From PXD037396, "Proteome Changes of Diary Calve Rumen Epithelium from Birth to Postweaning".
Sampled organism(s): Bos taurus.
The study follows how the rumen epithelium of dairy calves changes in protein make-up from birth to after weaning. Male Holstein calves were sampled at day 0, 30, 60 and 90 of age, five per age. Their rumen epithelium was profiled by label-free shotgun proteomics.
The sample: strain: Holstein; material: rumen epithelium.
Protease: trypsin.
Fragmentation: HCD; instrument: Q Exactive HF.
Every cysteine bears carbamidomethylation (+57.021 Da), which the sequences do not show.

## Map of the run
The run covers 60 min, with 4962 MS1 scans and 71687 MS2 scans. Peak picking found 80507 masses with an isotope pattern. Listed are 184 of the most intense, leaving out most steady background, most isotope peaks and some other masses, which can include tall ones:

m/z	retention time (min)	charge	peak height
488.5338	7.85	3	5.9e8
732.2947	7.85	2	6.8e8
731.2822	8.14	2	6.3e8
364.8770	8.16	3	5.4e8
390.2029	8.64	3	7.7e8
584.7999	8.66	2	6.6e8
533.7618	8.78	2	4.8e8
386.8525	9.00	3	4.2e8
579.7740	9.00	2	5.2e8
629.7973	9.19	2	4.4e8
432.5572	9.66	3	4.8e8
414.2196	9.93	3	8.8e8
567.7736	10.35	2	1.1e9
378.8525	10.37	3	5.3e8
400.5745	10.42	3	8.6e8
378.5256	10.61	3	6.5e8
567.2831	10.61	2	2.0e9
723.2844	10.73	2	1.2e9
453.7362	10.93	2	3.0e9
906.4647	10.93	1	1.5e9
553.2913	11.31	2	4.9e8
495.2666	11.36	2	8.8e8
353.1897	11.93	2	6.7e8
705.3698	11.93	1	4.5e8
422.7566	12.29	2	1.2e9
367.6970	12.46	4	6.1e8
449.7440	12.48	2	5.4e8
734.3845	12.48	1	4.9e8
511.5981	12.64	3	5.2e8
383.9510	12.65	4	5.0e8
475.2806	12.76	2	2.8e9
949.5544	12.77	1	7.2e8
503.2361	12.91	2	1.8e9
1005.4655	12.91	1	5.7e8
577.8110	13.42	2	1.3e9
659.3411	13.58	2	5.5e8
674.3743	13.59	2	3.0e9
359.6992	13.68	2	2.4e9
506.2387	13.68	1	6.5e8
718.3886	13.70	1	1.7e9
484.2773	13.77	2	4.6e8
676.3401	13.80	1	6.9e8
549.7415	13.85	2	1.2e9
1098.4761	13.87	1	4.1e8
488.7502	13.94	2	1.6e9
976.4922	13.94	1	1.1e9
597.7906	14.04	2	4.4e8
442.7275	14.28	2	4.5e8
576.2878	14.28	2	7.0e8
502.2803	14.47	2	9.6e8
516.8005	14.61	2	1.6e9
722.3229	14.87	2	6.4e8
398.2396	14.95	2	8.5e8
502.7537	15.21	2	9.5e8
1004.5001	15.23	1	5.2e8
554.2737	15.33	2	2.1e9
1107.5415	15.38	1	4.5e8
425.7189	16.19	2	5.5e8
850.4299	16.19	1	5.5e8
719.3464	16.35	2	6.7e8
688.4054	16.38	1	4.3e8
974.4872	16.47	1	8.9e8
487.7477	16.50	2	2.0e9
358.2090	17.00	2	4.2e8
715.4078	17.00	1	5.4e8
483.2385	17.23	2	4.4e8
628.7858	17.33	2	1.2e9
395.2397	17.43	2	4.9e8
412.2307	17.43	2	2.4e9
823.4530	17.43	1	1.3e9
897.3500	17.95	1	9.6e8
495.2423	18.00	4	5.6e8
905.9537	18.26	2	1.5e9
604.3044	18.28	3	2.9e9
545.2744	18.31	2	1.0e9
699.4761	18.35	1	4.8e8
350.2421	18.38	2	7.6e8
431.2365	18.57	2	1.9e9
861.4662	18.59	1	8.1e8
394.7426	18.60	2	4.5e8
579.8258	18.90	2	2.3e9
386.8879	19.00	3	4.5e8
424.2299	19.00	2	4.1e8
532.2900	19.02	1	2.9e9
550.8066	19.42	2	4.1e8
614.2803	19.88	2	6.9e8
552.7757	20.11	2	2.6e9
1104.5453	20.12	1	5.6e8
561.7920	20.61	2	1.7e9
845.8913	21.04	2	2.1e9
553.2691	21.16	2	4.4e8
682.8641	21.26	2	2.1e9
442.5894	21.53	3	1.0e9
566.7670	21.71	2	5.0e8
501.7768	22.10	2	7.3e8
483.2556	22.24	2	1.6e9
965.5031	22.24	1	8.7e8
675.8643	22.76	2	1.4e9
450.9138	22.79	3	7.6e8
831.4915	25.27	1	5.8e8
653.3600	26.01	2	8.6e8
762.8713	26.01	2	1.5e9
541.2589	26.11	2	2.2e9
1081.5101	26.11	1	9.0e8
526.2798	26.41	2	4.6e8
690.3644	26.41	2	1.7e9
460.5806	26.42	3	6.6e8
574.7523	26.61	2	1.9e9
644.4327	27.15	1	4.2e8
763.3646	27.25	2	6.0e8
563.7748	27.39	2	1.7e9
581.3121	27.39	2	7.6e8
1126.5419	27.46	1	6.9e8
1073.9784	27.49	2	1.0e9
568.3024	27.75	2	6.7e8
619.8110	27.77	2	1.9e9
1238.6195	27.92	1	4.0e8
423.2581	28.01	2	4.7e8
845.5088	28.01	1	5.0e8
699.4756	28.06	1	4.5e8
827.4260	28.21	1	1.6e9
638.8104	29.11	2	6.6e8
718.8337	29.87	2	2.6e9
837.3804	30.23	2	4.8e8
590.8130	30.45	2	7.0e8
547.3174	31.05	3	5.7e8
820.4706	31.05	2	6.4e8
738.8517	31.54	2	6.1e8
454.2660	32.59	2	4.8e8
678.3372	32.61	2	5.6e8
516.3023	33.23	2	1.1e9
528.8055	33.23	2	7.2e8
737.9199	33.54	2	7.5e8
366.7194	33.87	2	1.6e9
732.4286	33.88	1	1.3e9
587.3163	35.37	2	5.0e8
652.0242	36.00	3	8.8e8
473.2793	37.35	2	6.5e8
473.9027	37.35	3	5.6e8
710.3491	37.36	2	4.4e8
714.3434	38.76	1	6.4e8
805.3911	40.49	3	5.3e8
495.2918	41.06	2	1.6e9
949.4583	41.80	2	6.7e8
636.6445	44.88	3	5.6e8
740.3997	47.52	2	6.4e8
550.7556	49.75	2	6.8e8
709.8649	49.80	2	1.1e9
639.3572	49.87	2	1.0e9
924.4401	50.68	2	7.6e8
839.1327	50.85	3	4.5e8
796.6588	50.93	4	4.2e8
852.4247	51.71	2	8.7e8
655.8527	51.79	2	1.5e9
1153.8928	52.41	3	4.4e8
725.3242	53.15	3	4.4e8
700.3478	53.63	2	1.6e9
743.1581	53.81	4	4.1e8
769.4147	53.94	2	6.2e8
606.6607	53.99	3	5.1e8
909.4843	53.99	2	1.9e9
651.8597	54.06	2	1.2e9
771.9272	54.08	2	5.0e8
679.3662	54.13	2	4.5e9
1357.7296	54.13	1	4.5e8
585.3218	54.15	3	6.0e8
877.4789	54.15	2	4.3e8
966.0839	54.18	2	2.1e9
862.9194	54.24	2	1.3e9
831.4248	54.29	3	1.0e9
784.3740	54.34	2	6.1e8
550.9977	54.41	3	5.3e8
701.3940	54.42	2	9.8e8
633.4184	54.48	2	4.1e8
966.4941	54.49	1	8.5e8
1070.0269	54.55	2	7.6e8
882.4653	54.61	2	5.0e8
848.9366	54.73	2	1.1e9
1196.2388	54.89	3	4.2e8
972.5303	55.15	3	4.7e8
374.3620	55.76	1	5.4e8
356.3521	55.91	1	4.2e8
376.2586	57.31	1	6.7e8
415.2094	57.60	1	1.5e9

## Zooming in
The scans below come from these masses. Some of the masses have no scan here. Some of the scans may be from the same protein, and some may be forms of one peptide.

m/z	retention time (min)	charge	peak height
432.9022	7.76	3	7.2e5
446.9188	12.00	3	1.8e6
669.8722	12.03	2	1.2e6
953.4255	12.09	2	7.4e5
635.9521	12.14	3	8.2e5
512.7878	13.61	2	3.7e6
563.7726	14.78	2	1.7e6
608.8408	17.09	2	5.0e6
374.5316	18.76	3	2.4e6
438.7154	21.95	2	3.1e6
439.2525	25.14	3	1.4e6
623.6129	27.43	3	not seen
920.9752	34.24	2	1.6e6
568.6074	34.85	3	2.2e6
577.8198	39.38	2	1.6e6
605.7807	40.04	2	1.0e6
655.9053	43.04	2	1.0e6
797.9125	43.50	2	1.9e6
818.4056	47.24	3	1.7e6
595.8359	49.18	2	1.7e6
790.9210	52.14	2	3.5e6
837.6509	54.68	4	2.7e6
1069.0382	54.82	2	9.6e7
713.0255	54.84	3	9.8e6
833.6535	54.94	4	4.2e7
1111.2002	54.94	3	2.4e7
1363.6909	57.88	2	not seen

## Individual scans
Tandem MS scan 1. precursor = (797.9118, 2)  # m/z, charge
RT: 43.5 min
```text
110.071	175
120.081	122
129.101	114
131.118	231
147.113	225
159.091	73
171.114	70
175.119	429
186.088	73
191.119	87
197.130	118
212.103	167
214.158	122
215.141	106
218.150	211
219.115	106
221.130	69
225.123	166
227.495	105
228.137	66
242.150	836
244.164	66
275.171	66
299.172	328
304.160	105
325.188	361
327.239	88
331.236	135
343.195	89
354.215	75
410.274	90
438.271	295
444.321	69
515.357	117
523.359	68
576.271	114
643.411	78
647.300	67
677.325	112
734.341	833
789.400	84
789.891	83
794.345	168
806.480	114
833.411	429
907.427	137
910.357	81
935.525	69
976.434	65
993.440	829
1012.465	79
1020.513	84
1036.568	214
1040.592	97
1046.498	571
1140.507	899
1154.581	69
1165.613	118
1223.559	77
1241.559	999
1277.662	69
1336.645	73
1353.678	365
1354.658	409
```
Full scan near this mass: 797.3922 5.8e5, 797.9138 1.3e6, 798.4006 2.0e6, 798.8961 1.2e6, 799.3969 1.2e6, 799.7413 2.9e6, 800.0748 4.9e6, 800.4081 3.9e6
First choice: LQGMETEYQAILAK [almost certain]
Fragment ions: 242.150 -> b(2)+, 1353.678 -> y(12)+, 299.172 -> b(3)+, 147.113 -> y(1)+, 1036.568 -> y(9)+, 218.150 -> y(2)+, 225.123 -> b(2)-NH3+, 331.236 -> y(3)+, 214.158 -> a(2)+, 1165.613 -> y(10)+, 515.357 -> y(5)+, 806.480 -> y(7)+, 129.101 -> y(1)-H2O+, 789.400 -> precursor-NH3++, 643.411 -> y(6)+, 1336.645 -> y(12)-NH3+, 935.525 -> y(8)+, 444.321 -> y(4)+
Looks chimeric with: AGILTFCVGTSQADR [z=2] - 175.119 -> y(1)+, 576.271 -> y(5)+, 677.325 -> y(6)+, 734.341 -> y(7)+, 833.411 -> y(8)+, 993.440 -> y(9)+, 1140.507 -> y(10)+, 1241.559 -> y(11)+

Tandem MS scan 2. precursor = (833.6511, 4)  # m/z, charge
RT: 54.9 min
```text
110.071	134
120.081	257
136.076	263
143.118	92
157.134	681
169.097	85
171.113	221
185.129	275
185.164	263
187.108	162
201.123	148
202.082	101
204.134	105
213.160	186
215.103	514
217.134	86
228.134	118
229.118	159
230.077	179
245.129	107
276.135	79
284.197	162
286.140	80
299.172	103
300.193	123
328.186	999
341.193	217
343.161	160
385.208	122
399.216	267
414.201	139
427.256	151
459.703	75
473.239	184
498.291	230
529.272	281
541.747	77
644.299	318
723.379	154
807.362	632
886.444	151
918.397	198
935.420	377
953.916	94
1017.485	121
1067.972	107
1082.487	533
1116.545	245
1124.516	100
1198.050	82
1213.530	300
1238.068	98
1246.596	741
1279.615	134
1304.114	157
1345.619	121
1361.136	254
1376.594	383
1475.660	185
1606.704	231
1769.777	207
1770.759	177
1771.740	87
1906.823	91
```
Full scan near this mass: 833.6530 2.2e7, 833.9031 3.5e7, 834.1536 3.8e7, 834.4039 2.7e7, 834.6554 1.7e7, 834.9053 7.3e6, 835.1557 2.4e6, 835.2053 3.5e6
First choice: VDIVAINDPFIDLHYMVYMFQYDSTHGK [almost certain]
Fragment ions: 328.186 -> b(3)+, 157.134 -> internal AI-CO, 807.362 -> y(7)+, 1082.487 -> y(9)+, 215.103 -> b(2)+, 1376.594 -> y(11)+, 935.420 -> y(8)+, 644.299 -> y(6)+, 1213.530 -> y(10)+, 529.272 -> y(5)+, 185.129 -> internal AI, 136.076 -> imm. Y, 185.164 -> internal IV-CO, 120.081 -> imm. F, 1116.545 -> b(19)-H2O++, 1606.704 -> y(13)+, 498.291 -> b(5)+, 171.113 -> internal VA, 341.193 -> y(3)+, 1769.777 -> y(14)+, 918.397 -> y(8)-NH3+, 213.160 -> internal IV, 1475.660 -> y(12)+, 473.239 -> internal DPFI, 230.077 -> internal ND, 187.108 -> a(2)+, 284.197 -> internal IVA, 343.161 -> internal IND, 229.118 -> internal DI, 723.379 -> internal PFIDLH, 427.256 -> b(4)+, 201.123 -> internal DI-CO, 414.201 -> internal AIND, 110.071 -> imm. H, 300.193 -> a(3)+, 228.134 -> internal IN, 245.129 -> internal PF, 1067.972 -> y(17)++, 204.134 -> y(2)+, 299.172 -> internal AIN, 202.082 -> internal ND-CO, 1124.516 -> y(18)++, 1238.068 -> y(20)-NH3++, 953.916 -> y(15)++, 143.118 -> internal VA-CO, 1906.823 -> y(15)+, 217.134 -> internal PF-CO, 1198.050 -> y(19)++, 276.135 -> internal FQ, 541.747 -> y(9)++, 459.703 -> y(8)-NH3++

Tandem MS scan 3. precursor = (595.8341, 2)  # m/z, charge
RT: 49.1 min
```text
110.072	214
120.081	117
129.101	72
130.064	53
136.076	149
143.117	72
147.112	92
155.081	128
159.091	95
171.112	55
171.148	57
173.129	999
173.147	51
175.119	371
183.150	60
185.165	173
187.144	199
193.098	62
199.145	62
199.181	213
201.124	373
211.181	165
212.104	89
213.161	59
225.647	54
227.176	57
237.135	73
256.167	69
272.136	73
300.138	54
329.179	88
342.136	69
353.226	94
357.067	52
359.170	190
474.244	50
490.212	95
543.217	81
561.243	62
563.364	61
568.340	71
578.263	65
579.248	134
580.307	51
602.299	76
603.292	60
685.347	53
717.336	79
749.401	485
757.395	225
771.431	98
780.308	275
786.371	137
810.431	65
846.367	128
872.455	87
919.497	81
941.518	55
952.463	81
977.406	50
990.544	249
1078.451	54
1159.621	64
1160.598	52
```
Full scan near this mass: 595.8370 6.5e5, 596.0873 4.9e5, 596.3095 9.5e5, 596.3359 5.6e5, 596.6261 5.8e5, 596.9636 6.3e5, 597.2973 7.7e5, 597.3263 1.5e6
First choice: TVAGIPNFMLK [almost certain]
Fragment ions: 173.129 -> a(2)+, 749.401 -> y(6)+, 201.124 -> b(2)+, 990.544 -> y(9)+, 359.170 -> internal PNF, 120.081 -> imm. F, 490.212 -> internal PNFM, 147.112 -> y(1)+, 329.179 -> b(4)+, 919.497 -> y(8)+, 129.101 -> y(1)-H2O+, 603.292 -> internal PNFML
Looks chimeric with: VIAALLQTMEDQGNQR [z=3] - 175.119 -> y(1)+, 213.161 -> b(2)+, 474.244 -> y(4)+, 602.299 -> y(5)+, 846.367 -> y(7)+, 977.406 -> y(8)+, 1078.451 -> y(9)+

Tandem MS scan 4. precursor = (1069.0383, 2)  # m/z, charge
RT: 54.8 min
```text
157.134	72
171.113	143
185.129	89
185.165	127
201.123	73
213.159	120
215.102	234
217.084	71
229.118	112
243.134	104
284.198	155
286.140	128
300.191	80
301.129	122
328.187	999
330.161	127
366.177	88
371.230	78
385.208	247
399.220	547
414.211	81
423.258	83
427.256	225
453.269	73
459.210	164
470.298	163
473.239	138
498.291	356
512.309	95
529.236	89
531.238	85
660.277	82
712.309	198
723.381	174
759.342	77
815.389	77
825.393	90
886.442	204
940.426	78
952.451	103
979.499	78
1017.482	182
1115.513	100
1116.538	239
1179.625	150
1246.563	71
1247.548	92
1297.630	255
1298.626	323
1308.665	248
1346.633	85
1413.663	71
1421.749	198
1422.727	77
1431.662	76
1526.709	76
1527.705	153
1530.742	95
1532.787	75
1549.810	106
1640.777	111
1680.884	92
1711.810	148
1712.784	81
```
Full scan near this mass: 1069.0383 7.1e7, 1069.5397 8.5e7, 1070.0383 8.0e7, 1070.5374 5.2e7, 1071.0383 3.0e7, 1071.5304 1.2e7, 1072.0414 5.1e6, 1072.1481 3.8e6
Compared with scan 2, the neutral mass is about 1194.51 Da lighter. Recurring here: that scan's b(2)+, b(3)+, b(4)+ and b(5)+. Shifted by that mass: that scan's y(15)+ to 712.309 (y(5)+ here).
First choice: VDIVAINDPFIDLHYMVY [almost certain]
Fragment ions: 328.187 -> b(3)+, 498.291 -> b(5)+, 1298.626 -> y(10)+ isotope, 1297.630 -> y(10)+, 215.102 -> b(2)+, 427.256 -> b(4)+, 712.309 -> y(5)+, 723.381 -> internal PFIDLH, 470.298 -> a(5)+, 284.198 -> internal IVA, 473.239 -> internal DPFI, 825.393 -> y(6)+, 529.236 -> internal DLHY, 366.177 -> internal DLH, 531.238 -> internal HYMV, 414.211 -> internal LHY, 300.191 -> a(3)+, 940.426 -> y(7)+, 1526.709 -> y(12)+

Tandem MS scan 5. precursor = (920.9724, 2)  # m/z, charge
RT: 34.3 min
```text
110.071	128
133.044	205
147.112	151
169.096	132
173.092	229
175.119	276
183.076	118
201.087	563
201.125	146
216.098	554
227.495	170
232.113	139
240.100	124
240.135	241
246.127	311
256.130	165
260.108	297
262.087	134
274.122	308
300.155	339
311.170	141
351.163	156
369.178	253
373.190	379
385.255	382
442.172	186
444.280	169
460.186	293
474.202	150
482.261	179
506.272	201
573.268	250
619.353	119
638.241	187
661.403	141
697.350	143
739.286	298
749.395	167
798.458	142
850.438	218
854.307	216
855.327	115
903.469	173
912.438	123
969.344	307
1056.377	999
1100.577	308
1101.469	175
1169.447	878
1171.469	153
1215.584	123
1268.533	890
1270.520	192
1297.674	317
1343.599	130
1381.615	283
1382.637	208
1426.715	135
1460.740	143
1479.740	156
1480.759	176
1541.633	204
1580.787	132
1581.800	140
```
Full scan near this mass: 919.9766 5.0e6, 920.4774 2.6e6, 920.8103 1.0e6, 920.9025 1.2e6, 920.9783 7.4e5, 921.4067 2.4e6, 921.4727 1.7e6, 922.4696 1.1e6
First choice: ASGGAAEQEELHYIPIR [highly likely]
Fragment ions: 216.098 -> b(3)+, 385.255 -> y(3)+, 1297.674 -> y(10)+, 175.119 -> y(1)+, 1480.759 -> y(12)-NH3+, 749.395 -> y(12)++, 1479.740 -> y(12)-H2O+, 798.458 -> y(6)+, 661.403 -> y(5)+, 1426.715 -> y(11)+, 1343.599 -> b(13)+, 110.071 -> imm. H, 912.438 -> precursor-NH3++
Looks chimeric with: EAVCIVLSDDTCSDEK [z=2] - 147.112 -> y(1)+, 201.087 -> b(2)+, 300.155 -> b(3)+, 460.186 -> b(4)+, 573.268 -> b(5)+, 638.241 -> y(5)+, 969.344 -> y(8)+, 1056.377 -> y(9)+, 1268.533 -> y(11)+, 1381.615 -> y(12)+

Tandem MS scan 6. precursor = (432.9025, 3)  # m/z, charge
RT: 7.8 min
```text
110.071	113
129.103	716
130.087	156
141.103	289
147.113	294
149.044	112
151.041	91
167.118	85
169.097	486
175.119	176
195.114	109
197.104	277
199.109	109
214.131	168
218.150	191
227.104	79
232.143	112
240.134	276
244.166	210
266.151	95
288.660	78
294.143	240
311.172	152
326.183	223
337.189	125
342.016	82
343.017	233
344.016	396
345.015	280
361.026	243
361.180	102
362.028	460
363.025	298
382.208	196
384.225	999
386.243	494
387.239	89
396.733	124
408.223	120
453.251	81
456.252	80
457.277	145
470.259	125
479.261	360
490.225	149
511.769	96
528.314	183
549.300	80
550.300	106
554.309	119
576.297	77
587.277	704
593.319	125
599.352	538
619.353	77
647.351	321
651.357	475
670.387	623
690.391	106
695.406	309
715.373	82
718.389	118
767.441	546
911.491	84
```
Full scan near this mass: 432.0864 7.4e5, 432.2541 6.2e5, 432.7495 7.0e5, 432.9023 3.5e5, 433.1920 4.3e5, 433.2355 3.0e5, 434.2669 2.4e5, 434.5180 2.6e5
First choice: KQEPVKPEEGR [highly likely]
Fragment ions: 587.277 -> y(5)+, 240.134 -> b(2)-NH3+, 294.143 -> y(5)++, 175.119 -> y(1)+, 214.131 -> y(2)-H2O+, 490.225 -> y(4)+, 232.143 -> y(2)+, 361.180 -> y(3)+, 511.769 -> y(9)-H2O++, 911.491 -> y(8)+, 715.373 -> y(6)+, 456.252 -> y(8)++

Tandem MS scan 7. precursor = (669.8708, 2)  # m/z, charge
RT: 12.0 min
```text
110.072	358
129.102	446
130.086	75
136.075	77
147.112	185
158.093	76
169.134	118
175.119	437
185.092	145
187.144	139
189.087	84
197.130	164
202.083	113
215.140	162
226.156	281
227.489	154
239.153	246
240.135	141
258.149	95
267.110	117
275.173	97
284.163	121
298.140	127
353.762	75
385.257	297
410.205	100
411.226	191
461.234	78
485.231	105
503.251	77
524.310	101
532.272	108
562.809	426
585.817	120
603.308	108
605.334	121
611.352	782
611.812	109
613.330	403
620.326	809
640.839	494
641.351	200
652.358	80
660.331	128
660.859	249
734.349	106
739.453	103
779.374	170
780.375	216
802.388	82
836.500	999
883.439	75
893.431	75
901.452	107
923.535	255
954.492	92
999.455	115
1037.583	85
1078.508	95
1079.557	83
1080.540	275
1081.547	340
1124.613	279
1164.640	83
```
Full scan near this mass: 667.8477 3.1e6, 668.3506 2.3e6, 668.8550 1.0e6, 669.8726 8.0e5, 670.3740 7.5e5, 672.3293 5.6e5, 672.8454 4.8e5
First choice: LTSNSPKPEPLR [almost certain]
Fragment ions: 836.500 -> y(7)+, 611.352 -> y(5)+, 175.119 -> y(1)+, 562.809 -> y(10)++, 613.330 -> y(11)++, 385.257 -> y(3)+, 226.156 -> internal PK, 1124.613 -> y(10)+, 923.535 -> y(8)+, 660.859 -> precursor-H2O++, 197.130 -> b(2)-H2O+, 215.140 -> b(2)+, 185.092 -> internal SP, 187.144 -> a(2)+, 284.163 -> b(3)-H2O+, 202.083 -> internal SN, 485.231 -> b(5)-H2O+, 739.453 -> y(6)+, 954.492 -> b(9)+, 1037.583 -> y(9)+, 189.087 -> internal TS, 1164.640 -> b(11)+, 503.251 -> b(5)+, 158.093 -> y(1)-NH3+

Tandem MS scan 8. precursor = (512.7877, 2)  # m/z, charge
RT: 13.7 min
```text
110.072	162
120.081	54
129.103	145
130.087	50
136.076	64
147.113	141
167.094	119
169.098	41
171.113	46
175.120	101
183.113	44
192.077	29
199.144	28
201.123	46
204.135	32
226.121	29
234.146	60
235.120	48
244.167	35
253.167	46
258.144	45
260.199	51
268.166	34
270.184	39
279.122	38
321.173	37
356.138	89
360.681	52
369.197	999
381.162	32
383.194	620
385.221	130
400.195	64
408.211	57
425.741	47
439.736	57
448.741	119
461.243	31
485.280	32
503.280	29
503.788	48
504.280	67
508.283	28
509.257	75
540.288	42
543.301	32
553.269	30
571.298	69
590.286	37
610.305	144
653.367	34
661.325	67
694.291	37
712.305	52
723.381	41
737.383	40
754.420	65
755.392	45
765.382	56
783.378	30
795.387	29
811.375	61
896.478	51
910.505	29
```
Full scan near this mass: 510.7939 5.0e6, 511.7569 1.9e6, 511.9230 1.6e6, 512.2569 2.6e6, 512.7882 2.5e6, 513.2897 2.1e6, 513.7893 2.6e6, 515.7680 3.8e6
First choice: KISSEYGLK [about even]
Fragment ions: 383.194 -> b(7)++, 129.103 -> y(1)-H2O+, 147.113 -> y(1)+, 448.741 -> y(8)++, 504.280 -> precursor-NH3++, 136.076 -> imm. Y, 439.736 -> b(8)++, 765.382 -> b(7)+, 896.478 -> y(8)+, 260.199 -> y(2)+, 130.087 -> y(1)-NH3+, 503.788 -> precursor-H2O++, 737.383 -> a(7)+

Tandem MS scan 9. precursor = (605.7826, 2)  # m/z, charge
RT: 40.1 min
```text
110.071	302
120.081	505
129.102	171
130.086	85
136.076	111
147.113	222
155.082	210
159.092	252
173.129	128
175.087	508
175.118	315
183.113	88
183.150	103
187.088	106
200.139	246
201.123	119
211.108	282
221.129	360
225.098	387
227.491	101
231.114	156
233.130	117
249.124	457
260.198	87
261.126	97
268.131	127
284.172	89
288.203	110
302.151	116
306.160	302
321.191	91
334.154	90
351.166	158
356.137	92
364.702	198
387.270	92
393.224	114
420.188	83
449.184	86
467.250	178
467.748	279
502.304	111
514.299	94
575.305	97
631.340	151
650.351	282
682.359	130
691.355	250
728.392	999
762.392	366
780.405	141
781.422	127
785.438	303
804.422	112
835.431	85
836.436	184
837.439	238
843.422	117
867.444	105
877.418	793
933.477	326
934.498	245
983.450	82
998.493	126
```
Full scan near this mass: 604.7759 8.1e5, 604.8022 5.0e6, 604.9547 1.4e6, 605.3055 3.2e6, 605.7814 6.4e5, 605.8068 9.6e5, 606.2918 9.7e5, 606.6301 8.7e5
First choice: FWDASGVCLR [highly likely]
Fragment ions: 877.418 -> y(8)+, 120.081 -> imm. F, 762.392 -> y(7)+, 175.118 -> y(1)+, 306.160 -> a(2)+, 159.092 -> imm. W, 691.355 -> y(6)+, 288.203 -> y(2)+, 334.154 -> b(2)+, 449.184 -> b(3)+

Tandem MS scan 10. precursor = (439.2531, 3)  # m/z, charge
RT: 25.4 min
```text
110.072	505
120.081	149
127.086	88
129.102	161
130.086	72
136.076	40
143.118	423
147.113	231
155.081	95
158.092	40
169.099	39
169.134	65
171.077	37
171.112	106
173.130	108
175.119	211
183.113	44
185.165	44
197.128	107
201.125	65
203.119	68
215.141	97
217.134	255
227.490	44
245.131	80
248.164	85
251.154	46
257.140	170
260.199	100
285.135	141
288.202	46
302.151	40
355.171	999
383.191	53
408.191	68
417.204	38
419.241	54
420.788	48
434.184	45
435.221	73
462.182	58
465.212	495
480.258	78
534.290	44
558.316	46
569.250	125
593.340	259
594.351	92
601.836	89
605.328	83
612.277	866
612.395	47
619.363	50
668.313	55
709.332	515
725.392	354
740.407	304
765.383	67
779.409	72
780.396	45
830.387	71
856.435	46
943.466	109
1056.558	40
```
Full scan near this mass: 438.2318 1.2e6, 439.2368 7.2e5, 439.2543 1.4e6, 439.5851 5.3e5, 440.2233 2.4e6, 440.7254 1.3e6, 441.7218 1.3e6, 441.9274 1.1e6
First choice: LSCDTRPLILK [highly likely]
Fragment ions: 147.113 -> y(1)+, 129.102 -> y(1)-H2O+, 943.466 -> b(8)+, 173.130 -> a(2)+, 260.199 -> y(2)+, 601.836 -> y(10)++, 130.086 -> y(1)-NH3+, 830.387 -> b(7)+, 201.125 -> b(2)+, 420.788 -> y(7)++, 558.316 -> y(9)++, 183.113 -> b(2)-H2O+, 1056.558 -> b(9)+

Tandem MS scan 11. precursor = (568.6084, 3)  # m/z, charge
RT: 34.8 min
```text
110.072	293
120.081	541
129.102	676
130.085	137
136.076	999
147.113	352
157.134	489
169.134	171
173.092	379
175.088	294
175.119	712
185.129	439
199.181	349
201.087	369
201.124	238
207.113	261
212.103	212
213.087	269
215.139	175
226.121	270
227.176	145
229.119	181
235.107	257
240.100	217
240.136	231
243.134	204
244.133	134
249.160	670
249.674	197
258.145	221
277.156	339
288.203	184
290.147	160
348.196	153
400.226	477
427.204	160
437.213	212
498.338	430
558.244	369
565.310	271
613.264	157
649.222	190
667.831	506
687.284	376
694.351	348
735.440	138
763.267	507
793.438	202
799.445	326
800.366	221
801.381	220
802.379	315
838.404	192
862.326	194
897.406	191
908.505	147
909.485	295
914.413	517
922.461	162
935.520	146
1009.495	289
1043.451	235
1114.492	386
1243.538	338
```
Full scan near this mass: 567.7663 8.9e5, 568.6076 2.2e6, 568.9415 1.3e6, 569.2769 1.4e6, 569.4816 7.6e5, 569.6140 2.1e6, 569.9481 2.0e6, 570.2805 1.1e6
First choice: IAYLEAENLEMHDR [almost certain]
Fragment ions: 136.076 -> imm. Y, 175.119 -> y(1)+, 914.413 -> y(7)+, 157.134 -> a(2)+, 185.129 -> b(2)+, 1114.492 -> y(9)+, 687.284 -> y(5)+, 558.244 -> y(4)+, 1243.538 -> y(10)+, 110.072 -> imm. H, 1043.451 -> y(8)+, 800.366 -> y(6)+, 290.147 -> y(2)+, 427.204 -> y(3)+, 613.264 -> y(10)-H2O++, 348.196 -> b(3)+

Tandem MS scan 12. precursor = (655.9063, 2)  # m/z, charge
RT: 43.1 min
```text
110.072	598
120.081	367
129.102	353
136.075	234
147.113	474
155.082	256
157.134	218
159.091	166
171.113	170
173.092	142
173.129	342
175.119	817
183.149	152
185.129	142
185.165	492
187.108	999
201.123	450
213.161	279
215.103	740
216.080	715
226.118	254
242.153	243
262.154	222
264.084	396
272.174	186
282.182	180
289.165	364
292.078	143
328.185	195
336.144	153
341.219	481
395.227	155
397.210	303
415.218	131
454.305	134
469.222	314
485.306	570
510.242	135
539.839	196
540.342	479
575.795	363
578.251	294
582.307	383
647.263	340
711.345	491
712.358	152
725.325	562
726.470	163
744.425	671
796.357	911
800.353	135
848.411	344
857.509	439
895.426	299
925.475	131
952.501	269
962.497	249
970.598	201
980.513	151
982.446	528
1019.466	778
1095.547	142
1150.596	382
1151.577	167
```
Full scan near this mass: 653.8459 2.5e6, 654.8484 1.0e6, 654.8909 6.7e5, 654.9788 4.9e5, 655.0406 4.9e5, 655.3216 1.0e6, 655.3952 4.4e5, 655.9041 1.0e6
First choice: VIQLLGTTPQLK [almost certain]
Fragment ions: 744.425 -> y(7)+, 485.306 -> y(4)+, 185.165 -> a(2)+, 341.219 -> b(3)+, 147.113 -> y(1)+, 857.509 -> y(8)+, 129.102 -> y(1)-H2O+, 213.161 -> b(2)+, 970.598 -> y(9)+, 454.305 -> b(4)+
Looks chimeric with: DVLSVAFSSDNR [z=2] - 175.119 -> y(1)+, 215.103 -> b(2)+, 289.165 -> y(2)+, 328.185 -> b(3)+, 415.218 -> b(4)+, 578.251 -> y(5)+, 725.325 -> y(6)+, 796.357 -> y(7)+, 895.426 -> y(8)+, 1095.547 -> y(10)+

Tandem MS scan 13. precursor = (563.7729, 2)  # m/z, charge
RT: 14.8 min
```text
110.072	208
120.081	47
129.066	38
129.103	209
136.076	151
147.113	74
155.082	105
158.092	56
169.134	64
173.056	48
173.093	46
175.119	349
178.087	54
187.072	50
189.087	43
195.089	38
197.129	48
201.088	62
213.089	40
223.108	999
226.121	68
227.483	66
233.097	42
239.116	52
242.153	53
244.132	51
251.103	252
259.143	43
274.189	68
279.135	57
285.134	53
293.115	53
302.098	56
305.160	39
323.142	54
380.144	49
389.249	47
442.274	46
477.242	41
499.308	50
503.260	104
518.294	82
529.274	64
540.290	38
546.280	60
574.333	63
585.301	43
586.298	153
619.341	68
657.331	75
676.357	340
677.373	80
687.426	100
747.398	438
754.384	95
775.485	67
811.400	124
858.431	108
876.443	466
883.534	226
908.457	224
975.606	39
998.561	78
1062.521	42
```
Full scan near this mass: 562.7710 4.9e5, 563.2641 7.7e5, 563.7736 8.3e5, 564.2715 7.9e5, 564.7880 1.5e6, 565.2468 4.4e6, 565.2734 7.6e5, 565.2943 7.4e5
First choice: SYEAGTEITR [almost certain]
Fragment ions: 223.108 -> a(2)+, 876.443 -> y(8)+, 747.398 -> y(7)+, 175.119 -> y(1)+, 676.357 -> y(6)+, 251.103 -> b(2)+, 136.076 -> imm. Y, 858.431 -> y(8)-H2O+, 518.294 -> y(4)+, 619.341 -> y(5)+, 201.088 -> internal EA, 158.092 -> y(1)-NH3+, 293.115 -> internal YE, 380.144 -> b(3)+, 389.249 -> y(3)+, 173.093 -> internal EA-CO, 259.143 -> y(2)-NH3+, 129.066 -> internal AG

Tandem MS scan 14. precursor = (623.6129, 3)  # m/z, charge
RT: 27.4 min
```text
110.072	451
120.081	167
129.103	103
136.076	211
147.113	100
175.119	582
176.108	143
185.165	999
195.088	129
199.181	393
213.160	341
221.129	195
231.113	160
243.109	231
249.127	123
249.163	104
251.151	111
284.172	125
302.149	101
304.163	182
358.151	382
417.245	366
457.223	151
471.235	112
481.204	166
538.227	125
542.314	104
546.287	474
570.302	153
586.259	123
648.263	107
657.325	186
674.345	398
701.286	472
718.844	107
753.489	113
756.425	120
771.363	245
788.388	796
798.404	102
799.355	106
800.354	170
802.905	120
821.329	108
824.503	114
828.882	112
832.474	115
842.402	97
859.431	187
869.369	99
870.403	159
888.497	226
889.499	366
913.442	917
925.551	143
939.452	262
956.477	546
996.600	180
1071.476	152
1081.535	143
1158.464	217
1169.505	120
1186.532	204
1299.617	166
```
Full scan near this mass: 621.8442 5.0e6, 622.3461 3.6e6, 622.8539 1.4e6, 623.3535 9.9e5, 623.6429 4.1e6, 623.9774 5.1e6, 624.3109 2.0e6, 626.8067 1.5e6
First choice: LIVSCHSDGSYCQWR with an M+1 precursor [about even]
Fragment ions: 175.119 -> y(1)+, 110.072 -> imm. H, 199.181 -> a(2)+, 1158.464 -> y(9)+, 136.076 -> imm. Y, 821.329 -> y(13)++, 648.263 -> y(10)++, 869.369 -> y(14)-NH3++

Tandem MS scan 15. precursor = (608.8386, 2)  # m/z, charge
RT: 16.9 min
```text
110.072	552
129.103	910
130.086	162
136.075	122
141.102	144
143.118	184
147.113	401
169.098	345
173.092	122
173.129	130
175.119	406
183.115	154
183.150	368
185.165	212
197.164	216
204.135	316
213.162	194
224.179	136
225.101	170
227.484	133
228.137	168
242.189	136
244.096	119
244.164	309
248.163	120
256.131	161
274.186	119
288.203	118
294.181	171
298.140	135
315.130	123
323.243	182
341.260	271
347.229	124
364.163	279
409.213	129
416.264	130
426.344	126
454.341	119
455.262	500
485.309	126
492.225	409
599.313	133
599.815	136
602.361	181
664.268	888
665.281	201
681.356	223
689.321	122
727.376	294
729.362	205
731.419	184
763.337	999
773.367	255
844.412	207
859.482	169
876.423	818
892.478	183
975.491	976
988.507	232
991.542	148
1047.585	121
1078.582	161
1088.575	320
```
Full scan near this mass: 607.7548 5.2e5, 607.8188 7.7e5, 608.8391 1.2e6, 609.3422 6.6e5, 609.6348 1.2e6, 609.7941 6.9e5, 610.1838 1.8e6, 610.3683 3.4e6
First choice: KLVIVGDGACGK [almost certain]
Fragment ions: 763.337 -> y(8)+, 975.491 -> y(10)+, 129.103 -> y(1)-H2O+, 664.268 -> y(7)+, 876.423 -> y(9)+, 492.225 -> y(5)+, 147.113 -> y(1)+, 1088.575 -> y(11)+, 204.135 -> y(2)+, 364.163 -> y(3)+, 341.260 -> b(3)+, 323.243 -> b(3)-H2O+, 130.086 -> y(1)-NH3+, 242.189 -> b(2)+, 224.179 -> b(2)-H2O+, 426.344 -> a(4)+, 454.341 -> b(4)+

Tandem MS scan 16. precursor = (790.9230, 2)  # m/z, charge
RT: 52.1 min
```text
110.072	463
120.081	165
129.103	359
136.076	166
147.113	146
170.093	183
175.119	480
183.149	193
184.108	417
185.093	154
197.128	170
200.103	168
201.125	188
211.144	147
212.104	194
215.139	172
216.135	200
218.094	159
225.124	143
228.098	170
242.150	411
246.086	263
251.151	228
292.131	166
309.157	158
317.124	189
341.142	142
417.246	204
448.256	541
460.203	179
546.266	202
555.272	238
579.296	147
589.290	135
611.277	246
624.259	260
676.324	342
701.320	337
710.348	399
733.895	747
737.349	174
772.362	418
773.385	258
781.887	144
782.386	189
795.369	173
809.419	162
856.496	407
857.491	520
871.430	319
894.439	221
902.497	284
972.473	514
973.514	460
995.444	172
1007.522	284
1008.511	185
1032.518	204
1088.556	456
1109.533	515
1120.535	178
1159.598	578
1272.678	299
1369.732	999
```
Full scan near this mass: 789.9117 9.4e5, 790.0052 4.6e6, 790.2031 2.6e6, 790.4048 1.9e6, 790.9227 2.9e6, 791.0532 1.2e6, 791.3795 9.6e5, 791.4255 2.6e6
First choice: NPPLADALLSGDLER [almost certain]
Fragment ions: 1369.732 -> y(13)+, 733.895 -> y(14)++, 1159.598 -> y(11)+, 175.119 -> y(1)+, 1088.556 -> y(10)+, 184.108 -> a(2)+, 676.324 -> y(6)+, 1272.678 -> y(12)+, 902.497 -> y(8)+, 417.246 -> y(3)+, 212.104 -> b(2)+, 292.131 -> b(3)-NH3+, 309.157 -> b(3)+, 589.290 -> y(5)+

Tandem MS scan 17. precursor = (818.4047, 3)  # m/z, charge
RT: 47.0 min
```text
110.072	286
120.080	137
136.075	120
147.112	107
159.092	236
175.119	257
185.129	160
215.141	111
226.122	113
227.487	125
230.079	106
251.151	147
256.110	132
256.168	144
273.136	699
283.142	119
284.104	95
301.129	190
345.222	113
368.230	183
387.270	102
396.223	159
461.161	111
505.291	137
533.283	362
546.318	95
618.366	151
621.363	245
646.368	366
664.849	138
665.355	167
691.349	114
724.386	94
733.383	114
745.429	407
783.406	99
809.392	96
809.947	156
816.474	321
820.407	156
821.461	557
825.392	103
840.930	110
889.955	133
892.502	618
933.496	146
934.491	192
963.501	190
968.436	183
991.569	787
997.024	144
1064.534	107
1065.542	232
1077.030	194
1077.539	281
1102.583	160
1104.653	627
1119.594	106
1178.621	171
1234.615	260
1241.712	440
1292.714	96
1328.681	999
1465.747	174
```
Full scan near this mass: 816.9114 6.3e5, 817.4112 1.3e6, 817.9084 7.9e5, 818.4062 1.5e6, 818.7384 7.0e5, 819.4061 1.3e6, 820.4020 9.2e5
First choice: NWCTLVDVHPEGQTAGSVDVLR [highly likely]
Fragment ions: 1328.681 -> y(13)+, 273.136 -> a(2)+, 745.429 -> y(7)+, 110.072 -> imm. H, 1077.539 -> y(20)++ isotope, 175.119 -> y(1)+, 159.092 -> imm. W, 1077.030 -> y(20)++, 301.129 -> b(2)+, 1465.747 -> y(14)+, 665.355 -> y(13)++ isotope, 1102.583 -> y(11)+, 997.024 -> y(19)++, 664.849 -> y(13)++, 889.955 -> y(17)++, 733.383 -> y(14)++, 461.161 -> b(3)+, 387.270 -> y(3)+, 284.104 -> b(2)-NH3+

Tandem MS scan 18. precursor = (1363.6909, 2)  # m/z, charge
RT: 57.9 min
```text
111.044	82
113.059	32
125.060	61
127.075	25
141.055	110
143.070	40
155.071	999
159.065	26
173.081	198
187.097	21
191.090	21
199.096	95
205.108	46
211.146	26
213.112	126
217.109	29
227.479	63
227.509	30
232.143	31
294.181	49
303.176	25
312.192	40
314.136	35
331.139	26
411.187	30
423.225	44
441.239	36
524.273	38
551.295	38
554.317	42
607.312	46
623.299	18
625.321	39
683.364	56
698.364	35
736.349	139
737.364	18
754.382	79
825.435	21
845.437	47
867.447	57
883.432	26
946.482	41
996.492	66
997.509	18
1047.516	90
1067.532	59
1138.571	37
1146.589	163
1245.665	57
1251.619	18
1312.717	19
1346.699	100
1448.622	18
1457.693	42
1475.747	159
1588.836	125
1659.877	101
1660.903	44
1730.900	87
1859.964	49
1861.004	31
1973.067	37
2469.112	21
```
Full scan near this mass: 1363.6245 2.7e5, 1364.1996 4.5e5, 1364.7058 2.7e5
First choice: [Acetyl]-AAEPLTELEAAIETVVTTFFTFAGR [highly likely]
Fragment ions: 1146.589 -> y(10)+, 1475.747 -> y(13)+, 736.349 -> b(7)-H2O+, 1588.836 -> y(14)+, 1659.877 -> y(15)+, 1346.699 -> y(12)+, 1047.516 -> y(9)+, 1730.900 -> y(16)+, 996.492 -> b(9)+, 1067.532 -> b(10)+, 1245.665 -> y(11)+, 867.447 -> b(8)+, 683.364 -> internal PLTELE, 1859.964 -> y(17)+, 294.181 -> internal PLT-H2O, 845.437 -> y(7)+, 607.312 -> b(6)-H2O+, 554.317 -> internal PLTEL, 946.482 -> y(8)+, 312.192 -> internal PLT, 625.321 -> b(6)+, 551.295 -> y(5)+, 524.273 -> b(5)+, 1973.067 -> y(18)+, 1138.571 -> b(11)+, 441.239 -> internal EPLT, 698.364 -> y(6)+, 314.136 -> b(3)+, 232.143 -> y(2)+, 411.187 -> b(4)+, 303.176 -> y(3)+

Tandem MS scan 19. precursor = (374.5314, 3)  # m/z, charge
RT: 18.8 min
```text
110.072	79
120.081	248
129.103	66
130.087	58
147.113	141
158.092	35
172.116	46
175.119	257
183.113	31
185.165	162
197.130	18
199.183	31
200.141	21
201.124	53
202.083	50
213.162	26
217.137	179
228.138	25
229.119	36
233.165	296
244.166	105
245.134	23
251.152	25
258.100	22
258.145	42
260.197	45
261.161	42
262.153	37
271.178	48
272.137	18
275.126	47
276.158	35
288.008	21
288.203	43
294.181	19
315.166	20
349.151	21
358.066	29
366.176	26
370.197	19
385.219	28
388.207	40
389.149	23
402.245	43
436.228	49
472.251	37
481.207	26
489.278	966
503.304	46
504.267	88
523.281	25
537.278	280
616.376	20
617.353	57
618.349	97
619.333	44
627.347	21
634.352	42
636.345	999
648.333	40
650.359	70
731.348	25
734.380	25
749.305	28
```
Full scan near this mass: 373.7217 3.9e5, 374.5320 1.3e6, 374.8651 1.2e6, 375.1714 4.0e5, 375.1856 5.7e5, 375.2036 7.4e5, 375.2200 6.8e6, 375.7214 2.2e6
First choice: IHHLDDMLK [highly likely]
Fragment ions: 147.113 -> y(1)+, 110.072 -> imm. H, 129.103 -> y(1)-H2O+, 130.087 -> y(1)-NH3+, 436.228 -> y(7)++, 260.197 -> y(2)+, 388.207 -> b(3)+, 366.176 -> b(6)++, 251.152 -> b(2)+, 734.380 -> y(6)+, 731.348 -> b(6)+, 370.197 -> b(3)-H2O+

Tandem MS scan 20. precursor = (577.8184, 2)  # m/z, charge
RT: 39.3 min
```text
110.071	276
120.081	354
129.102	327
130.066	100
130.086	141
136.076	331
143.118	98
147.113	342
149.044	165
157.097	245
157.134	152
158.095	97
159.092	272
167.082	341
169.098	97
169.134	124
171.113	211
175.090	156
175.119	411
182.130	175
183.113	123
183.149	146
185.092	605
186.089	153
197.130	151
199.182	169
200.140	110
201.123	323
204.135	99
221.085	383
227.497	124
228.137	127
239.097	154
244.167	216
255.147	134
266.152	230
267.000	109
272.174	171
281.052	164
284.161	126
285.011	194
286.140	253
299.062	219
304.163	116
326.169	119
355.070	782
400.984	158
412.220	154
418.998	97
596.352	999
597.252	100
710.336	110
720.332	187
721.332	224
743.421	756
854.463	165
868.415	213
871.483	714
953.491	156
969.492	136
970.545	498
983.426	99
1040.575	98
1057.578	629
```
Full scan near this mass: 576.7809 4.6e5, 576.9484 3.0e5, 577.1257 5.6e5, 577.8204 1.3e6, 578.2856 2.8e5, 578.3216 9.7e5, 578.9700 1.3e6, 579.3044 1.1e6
First choice: PSVQFPNLPR [almost certain]
Fragment ions: 596.352 -> y(5)+, 743.421 -> y(6)+, 871.483 -> y(7)+, 1057.578 -> y(9)+, 185.092 -> b(2)+, 970.545 -> y(8)+, 175.119 -> y(1)+, 120.081 -> imm. F, 167.082 -> b(2)-H2O+, 157.097 -> a(2)+, 266.152 -> b(3)-H2O+, 272.174 -> y(2)+, 412.220 -> b(4)+, 255.147 -> y(2)-NH3+, 228.137 -> internal VQ, 284.161 -> b(3)+, 200.140 -> internal VQ-CO, 158.095 -> y(1)-NH3+

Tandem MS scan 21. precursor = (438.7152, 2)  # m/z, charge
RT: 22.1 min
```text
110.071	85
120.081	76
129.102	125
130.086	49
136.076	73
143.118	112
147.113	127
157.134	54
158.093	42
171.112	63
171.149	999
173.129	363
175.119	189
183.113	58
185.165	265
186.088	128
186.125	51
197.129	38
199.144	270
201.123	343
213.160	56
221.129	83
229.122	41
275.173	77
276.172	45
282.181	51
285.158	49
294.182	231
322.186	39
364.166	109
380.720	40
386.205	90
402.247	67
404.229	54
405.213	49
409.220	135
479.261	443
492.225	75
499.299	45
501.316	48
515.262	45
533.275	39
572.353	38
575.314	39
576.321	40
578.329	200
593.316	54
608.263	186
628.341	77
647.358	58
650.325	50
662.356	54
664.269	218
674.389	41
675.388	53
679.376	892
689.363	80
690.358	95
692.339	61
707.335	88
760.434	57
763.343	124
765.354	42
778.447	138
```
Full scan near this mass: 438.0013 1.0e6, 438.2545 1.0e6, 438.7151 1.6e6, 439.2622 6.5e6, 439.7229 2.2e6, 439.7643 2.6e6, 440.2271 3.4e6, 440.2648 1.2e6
Against scan 15, this peptide measures about 340.25 Da lighter. Shared peaks include that scan's y(1)+, y(3)+, y(5)+, y(7)+ and y(8)+.
First choice: IVGDGACGK [highly likely]
Fragment ions: 185.165 -> a(2)+, 664.269 -> y(7)+, 147.113 -> y(1)+, 129.102 -> y(1)-H2O+, 763.343 -> y(8)+, 364.166 -> y(3)+, 492.225 -> y(5)+, 213.160 -> b(2)+, 186.125 -> y(2)-H2O+, 130.086 -> y(1)-NH3+

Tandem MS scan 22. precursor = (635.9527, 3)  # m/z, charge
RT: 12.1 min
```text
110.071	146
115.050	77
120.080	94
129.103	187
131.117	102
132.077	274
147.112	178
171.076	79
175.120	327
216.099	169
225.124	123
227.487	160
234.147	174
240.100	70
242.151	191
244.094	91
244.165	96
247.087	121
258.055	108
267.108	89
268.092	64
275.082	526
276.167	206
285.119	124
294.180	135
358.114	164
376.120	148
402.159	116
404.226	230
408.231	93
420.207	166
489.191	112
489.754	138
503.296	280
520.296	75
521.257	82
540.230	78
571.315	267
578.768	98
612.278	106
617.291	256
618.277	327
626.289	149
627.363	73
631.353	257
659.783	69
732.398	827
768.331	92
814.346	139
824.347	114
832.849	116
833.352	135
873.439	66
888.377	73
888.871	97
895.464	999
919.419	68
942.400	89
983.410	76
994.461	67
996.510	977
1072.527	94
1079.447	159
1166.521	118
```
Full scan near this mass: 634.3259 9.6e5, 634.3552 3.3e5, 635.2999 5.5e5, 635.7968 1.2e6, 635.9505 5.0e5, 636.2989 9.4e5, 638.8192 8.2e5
First choice: LQEAEQQHQSDCSAFK [almost certain]
Fragment ions: 242.151 -> b(2)+, 129.103 -> y(1)-H2O+, 147.112 -> y(1)+, 1079.447 -> y(9)+, 110.071 -> imm. H, 814.346 -> y(7)+, 833.352 -> y(14)++ isotope, 294.180 -> y(2)+, 225.124 -> b(2)-NH3+, 832.849 -> y(14)++, 824.347 -> y(14)-NH3++, 612.278 -> y(5)+, 888.871 -> y(15)-NH3++ isotope, 120.080 -> imm. F, 768.331 -> y(13)++, 942.400 -> y(8)+, 540.230 -> y(9)++, 888.377 -> y(15)-NH3++, 659.783 -> y(11)-NH3++
Looks chimeric with: NCTYTQVQTR [z=2] - 175.120 -> y(1)+, 275.082 -> b(2)+, 276.167 -> y(2)+, 404.226 -> y(3)+, 631.353 -> y(5)+, 732.398 -> y(6)+, 895.464 -> y(7)+, 996.510 -> y(8)+

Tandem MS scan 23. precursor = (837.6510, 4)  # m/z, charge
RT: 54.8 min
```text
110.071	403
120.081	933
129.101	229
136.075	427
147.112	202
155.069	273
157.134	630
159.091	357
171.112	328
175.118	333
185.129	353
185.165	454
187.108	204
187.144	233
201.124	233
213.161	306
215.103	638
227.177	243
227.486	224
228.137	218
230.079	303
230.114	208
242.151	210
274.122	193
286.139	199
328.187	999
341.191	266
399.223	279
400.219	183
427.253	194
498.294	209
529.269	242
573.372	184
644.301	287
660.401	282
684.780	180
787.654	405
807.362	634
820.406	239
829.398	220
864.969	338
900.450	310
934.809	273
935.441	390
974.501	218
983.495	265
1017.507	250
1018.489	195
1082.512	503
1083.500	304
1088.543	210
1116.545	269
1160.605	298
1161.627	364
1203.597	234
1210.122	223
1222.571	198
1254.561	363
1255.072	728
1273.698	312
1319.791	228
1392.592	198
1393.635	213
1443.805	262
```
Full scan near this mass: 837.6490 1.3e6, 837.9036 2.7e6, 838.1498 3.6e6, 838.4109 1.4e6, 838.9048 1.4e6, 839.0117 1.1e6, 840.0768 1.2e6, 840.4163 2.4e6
Relative to scan 2, the neutral mass is about 16.00 Da heavier. The peaks in common include scan 2's b(2)+, b(3)+, b(4)+, b(5)+, y(3)+, y(5)+, y(6)+ and y(7)+. Shifted by that mass: that scan's y(11)+ to 1392.592.
First choice: VDIVAINDPFIDLHYMVYM[Oxidation]FQYDSTHGK [highly likely]; alternatively VDIVAINDPFIDLHYM[Oxidation]VYMFQYDSTHGK [less likely]
The peaks do not settle the modification site.
Fragment ions for the first candidate: 328.187 -> b(3)+, 120.081 -> imm. F, 1255.072 -> y(20)++ isotope, 215.103 -> b(2)+, 807.362 -> y(7)+, 136.075 -> imm. Y, 110.071 -> imm. H, 1254.561 -> y(20)++, 1083.500 -> y(27)+++, 644.301 -> y(6)+, 399.223 -> internal DIVA, 341.191 -> y(3)+, 529.269 -> y(5)+, 129.101 -> y(1)-H2O+, 498.294 -> b(5)+, 187.108 -> a(2)+, 147.112 -> y(1)+, 1392.592 -> y(11)+, 1222.571 -> y(20)-CH4SO++, 427.253 -> b(4)+

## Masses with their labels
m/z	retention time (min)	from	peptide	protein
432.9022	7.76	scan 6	KQEPVKPEEGR	RHOA
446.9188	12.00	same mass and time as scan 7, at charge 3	LTSNSPKPEPLR	LLGL2
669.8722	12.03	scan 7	LTSNSPKPEPLR	LLGL2
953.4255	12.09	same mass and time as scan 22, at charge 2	LQEAEQQHQSDCSAFK	TUFT1
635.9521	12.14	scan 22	LQEAEQQHQSDCSAFK	TUFT1
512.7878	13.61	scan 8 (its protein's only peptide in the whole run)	KISSEYGLK (uncertain)	AK9, if the peptide is right (rests on one peptide)
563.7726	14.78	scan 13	SYEAGTEITR	BBOX1
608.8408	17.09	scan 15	KLVIVGDGACGK	RHOA (or a close relative)
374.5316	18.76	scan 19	IHHLDDMLK	TUFT1
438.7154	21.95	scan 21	IVGDGACGK	RHOA (or a close relative)
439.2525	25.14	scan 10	LSCDTRPLILK	FOCAD
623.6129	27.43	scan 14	LIVSCHSDGSYCQWR with an M+1 precursor (uncertain)	LLGL2, if the peptide is right
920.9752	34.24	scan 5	ASGGAAEQEELHYIPIR	NEK9
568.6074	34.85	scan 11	IAYLEAENLEMHDR	TUFT1
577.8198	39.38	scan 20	PSVQFPNLPR	DDI2
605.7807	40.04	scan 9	FWDASGVCLR	LLGL2
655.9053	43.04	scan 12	VIQLLGTTPQLK	FOCAD
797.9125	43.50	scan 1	LQGMETEYQAILAK	TUFT1
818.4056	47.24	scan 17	NWCTLVDVHPEGQTAGSVDVLR	TUFT1
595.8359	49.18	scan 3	TVAGIPNFMLK	FOCAD
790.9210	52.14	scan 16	NPPLADALLSGDLER	DDI2
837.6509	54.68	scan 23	VDIVAINDPFIDLHYMVYM[Oxidation]FQYDSTHGK (site uncertain)	GAPDH
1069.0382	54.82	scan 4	VDIVAINDPFIDLHYMVY	GAPDH
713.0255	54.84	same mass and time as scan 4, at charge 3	VDIVAINDPFIDLHYMVY	GAPDH
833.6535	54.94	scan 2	VDIVAINDPFIDLHYMVYMFQYDSTHGK	GAPDH
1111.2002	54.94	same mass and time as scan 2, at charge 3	VDIVAINDPFIDLHYMVYMFQYDSTHGK	GAPDH
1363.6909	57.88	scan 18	[Acetyl]-AAEPLTELEAAIETVVTTFFTFAGR	S100A13

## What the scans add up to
- Scans 1, 11, 17, 19 and 22: 5 peptides of Tuftelin (TUFT1, P27628). These scans cover residues 6-27, 183-198, 236-249, 288-296 and 330-343 of its 390 residues.
- Scans 2, 4 and 23: 2 peptides of Glyceraldehyde-3-phosphate dehydrogenase (GAPDH, P10096). These scans cover residues 26-53 of its 333 residues.
- Scans 3, 10 and 12: 3 peptides of Focadhesin (FOCAD, A0A3Q1MN26). These scans cover residues 585-596, 711-721 and 869-879 of its 1861 residues.
- Scans 6, 15 and 21: 3 peptides of Transforming protein RhoA (RHOA, P61585). These scans cover residues 7-18 and 135-145 of its 193 residues. 2 of the peptides could also come from a close relative.
- Scans 7 and 9: 2 peptides of LLGL scribble cell polarity complex component 2 (LLGL2, A0AAA9SWS7). These scans cover residues 346-357 and 536-545 of its 1109 residues. Scan 14 may belong here too.
- Scans 16 and 20: 2 peptides of DNA damage inducible 1 homolog 2 (DDI2, G3MYQ6). These scans cover residues 84-93 and 156-170 of its 1021 residues.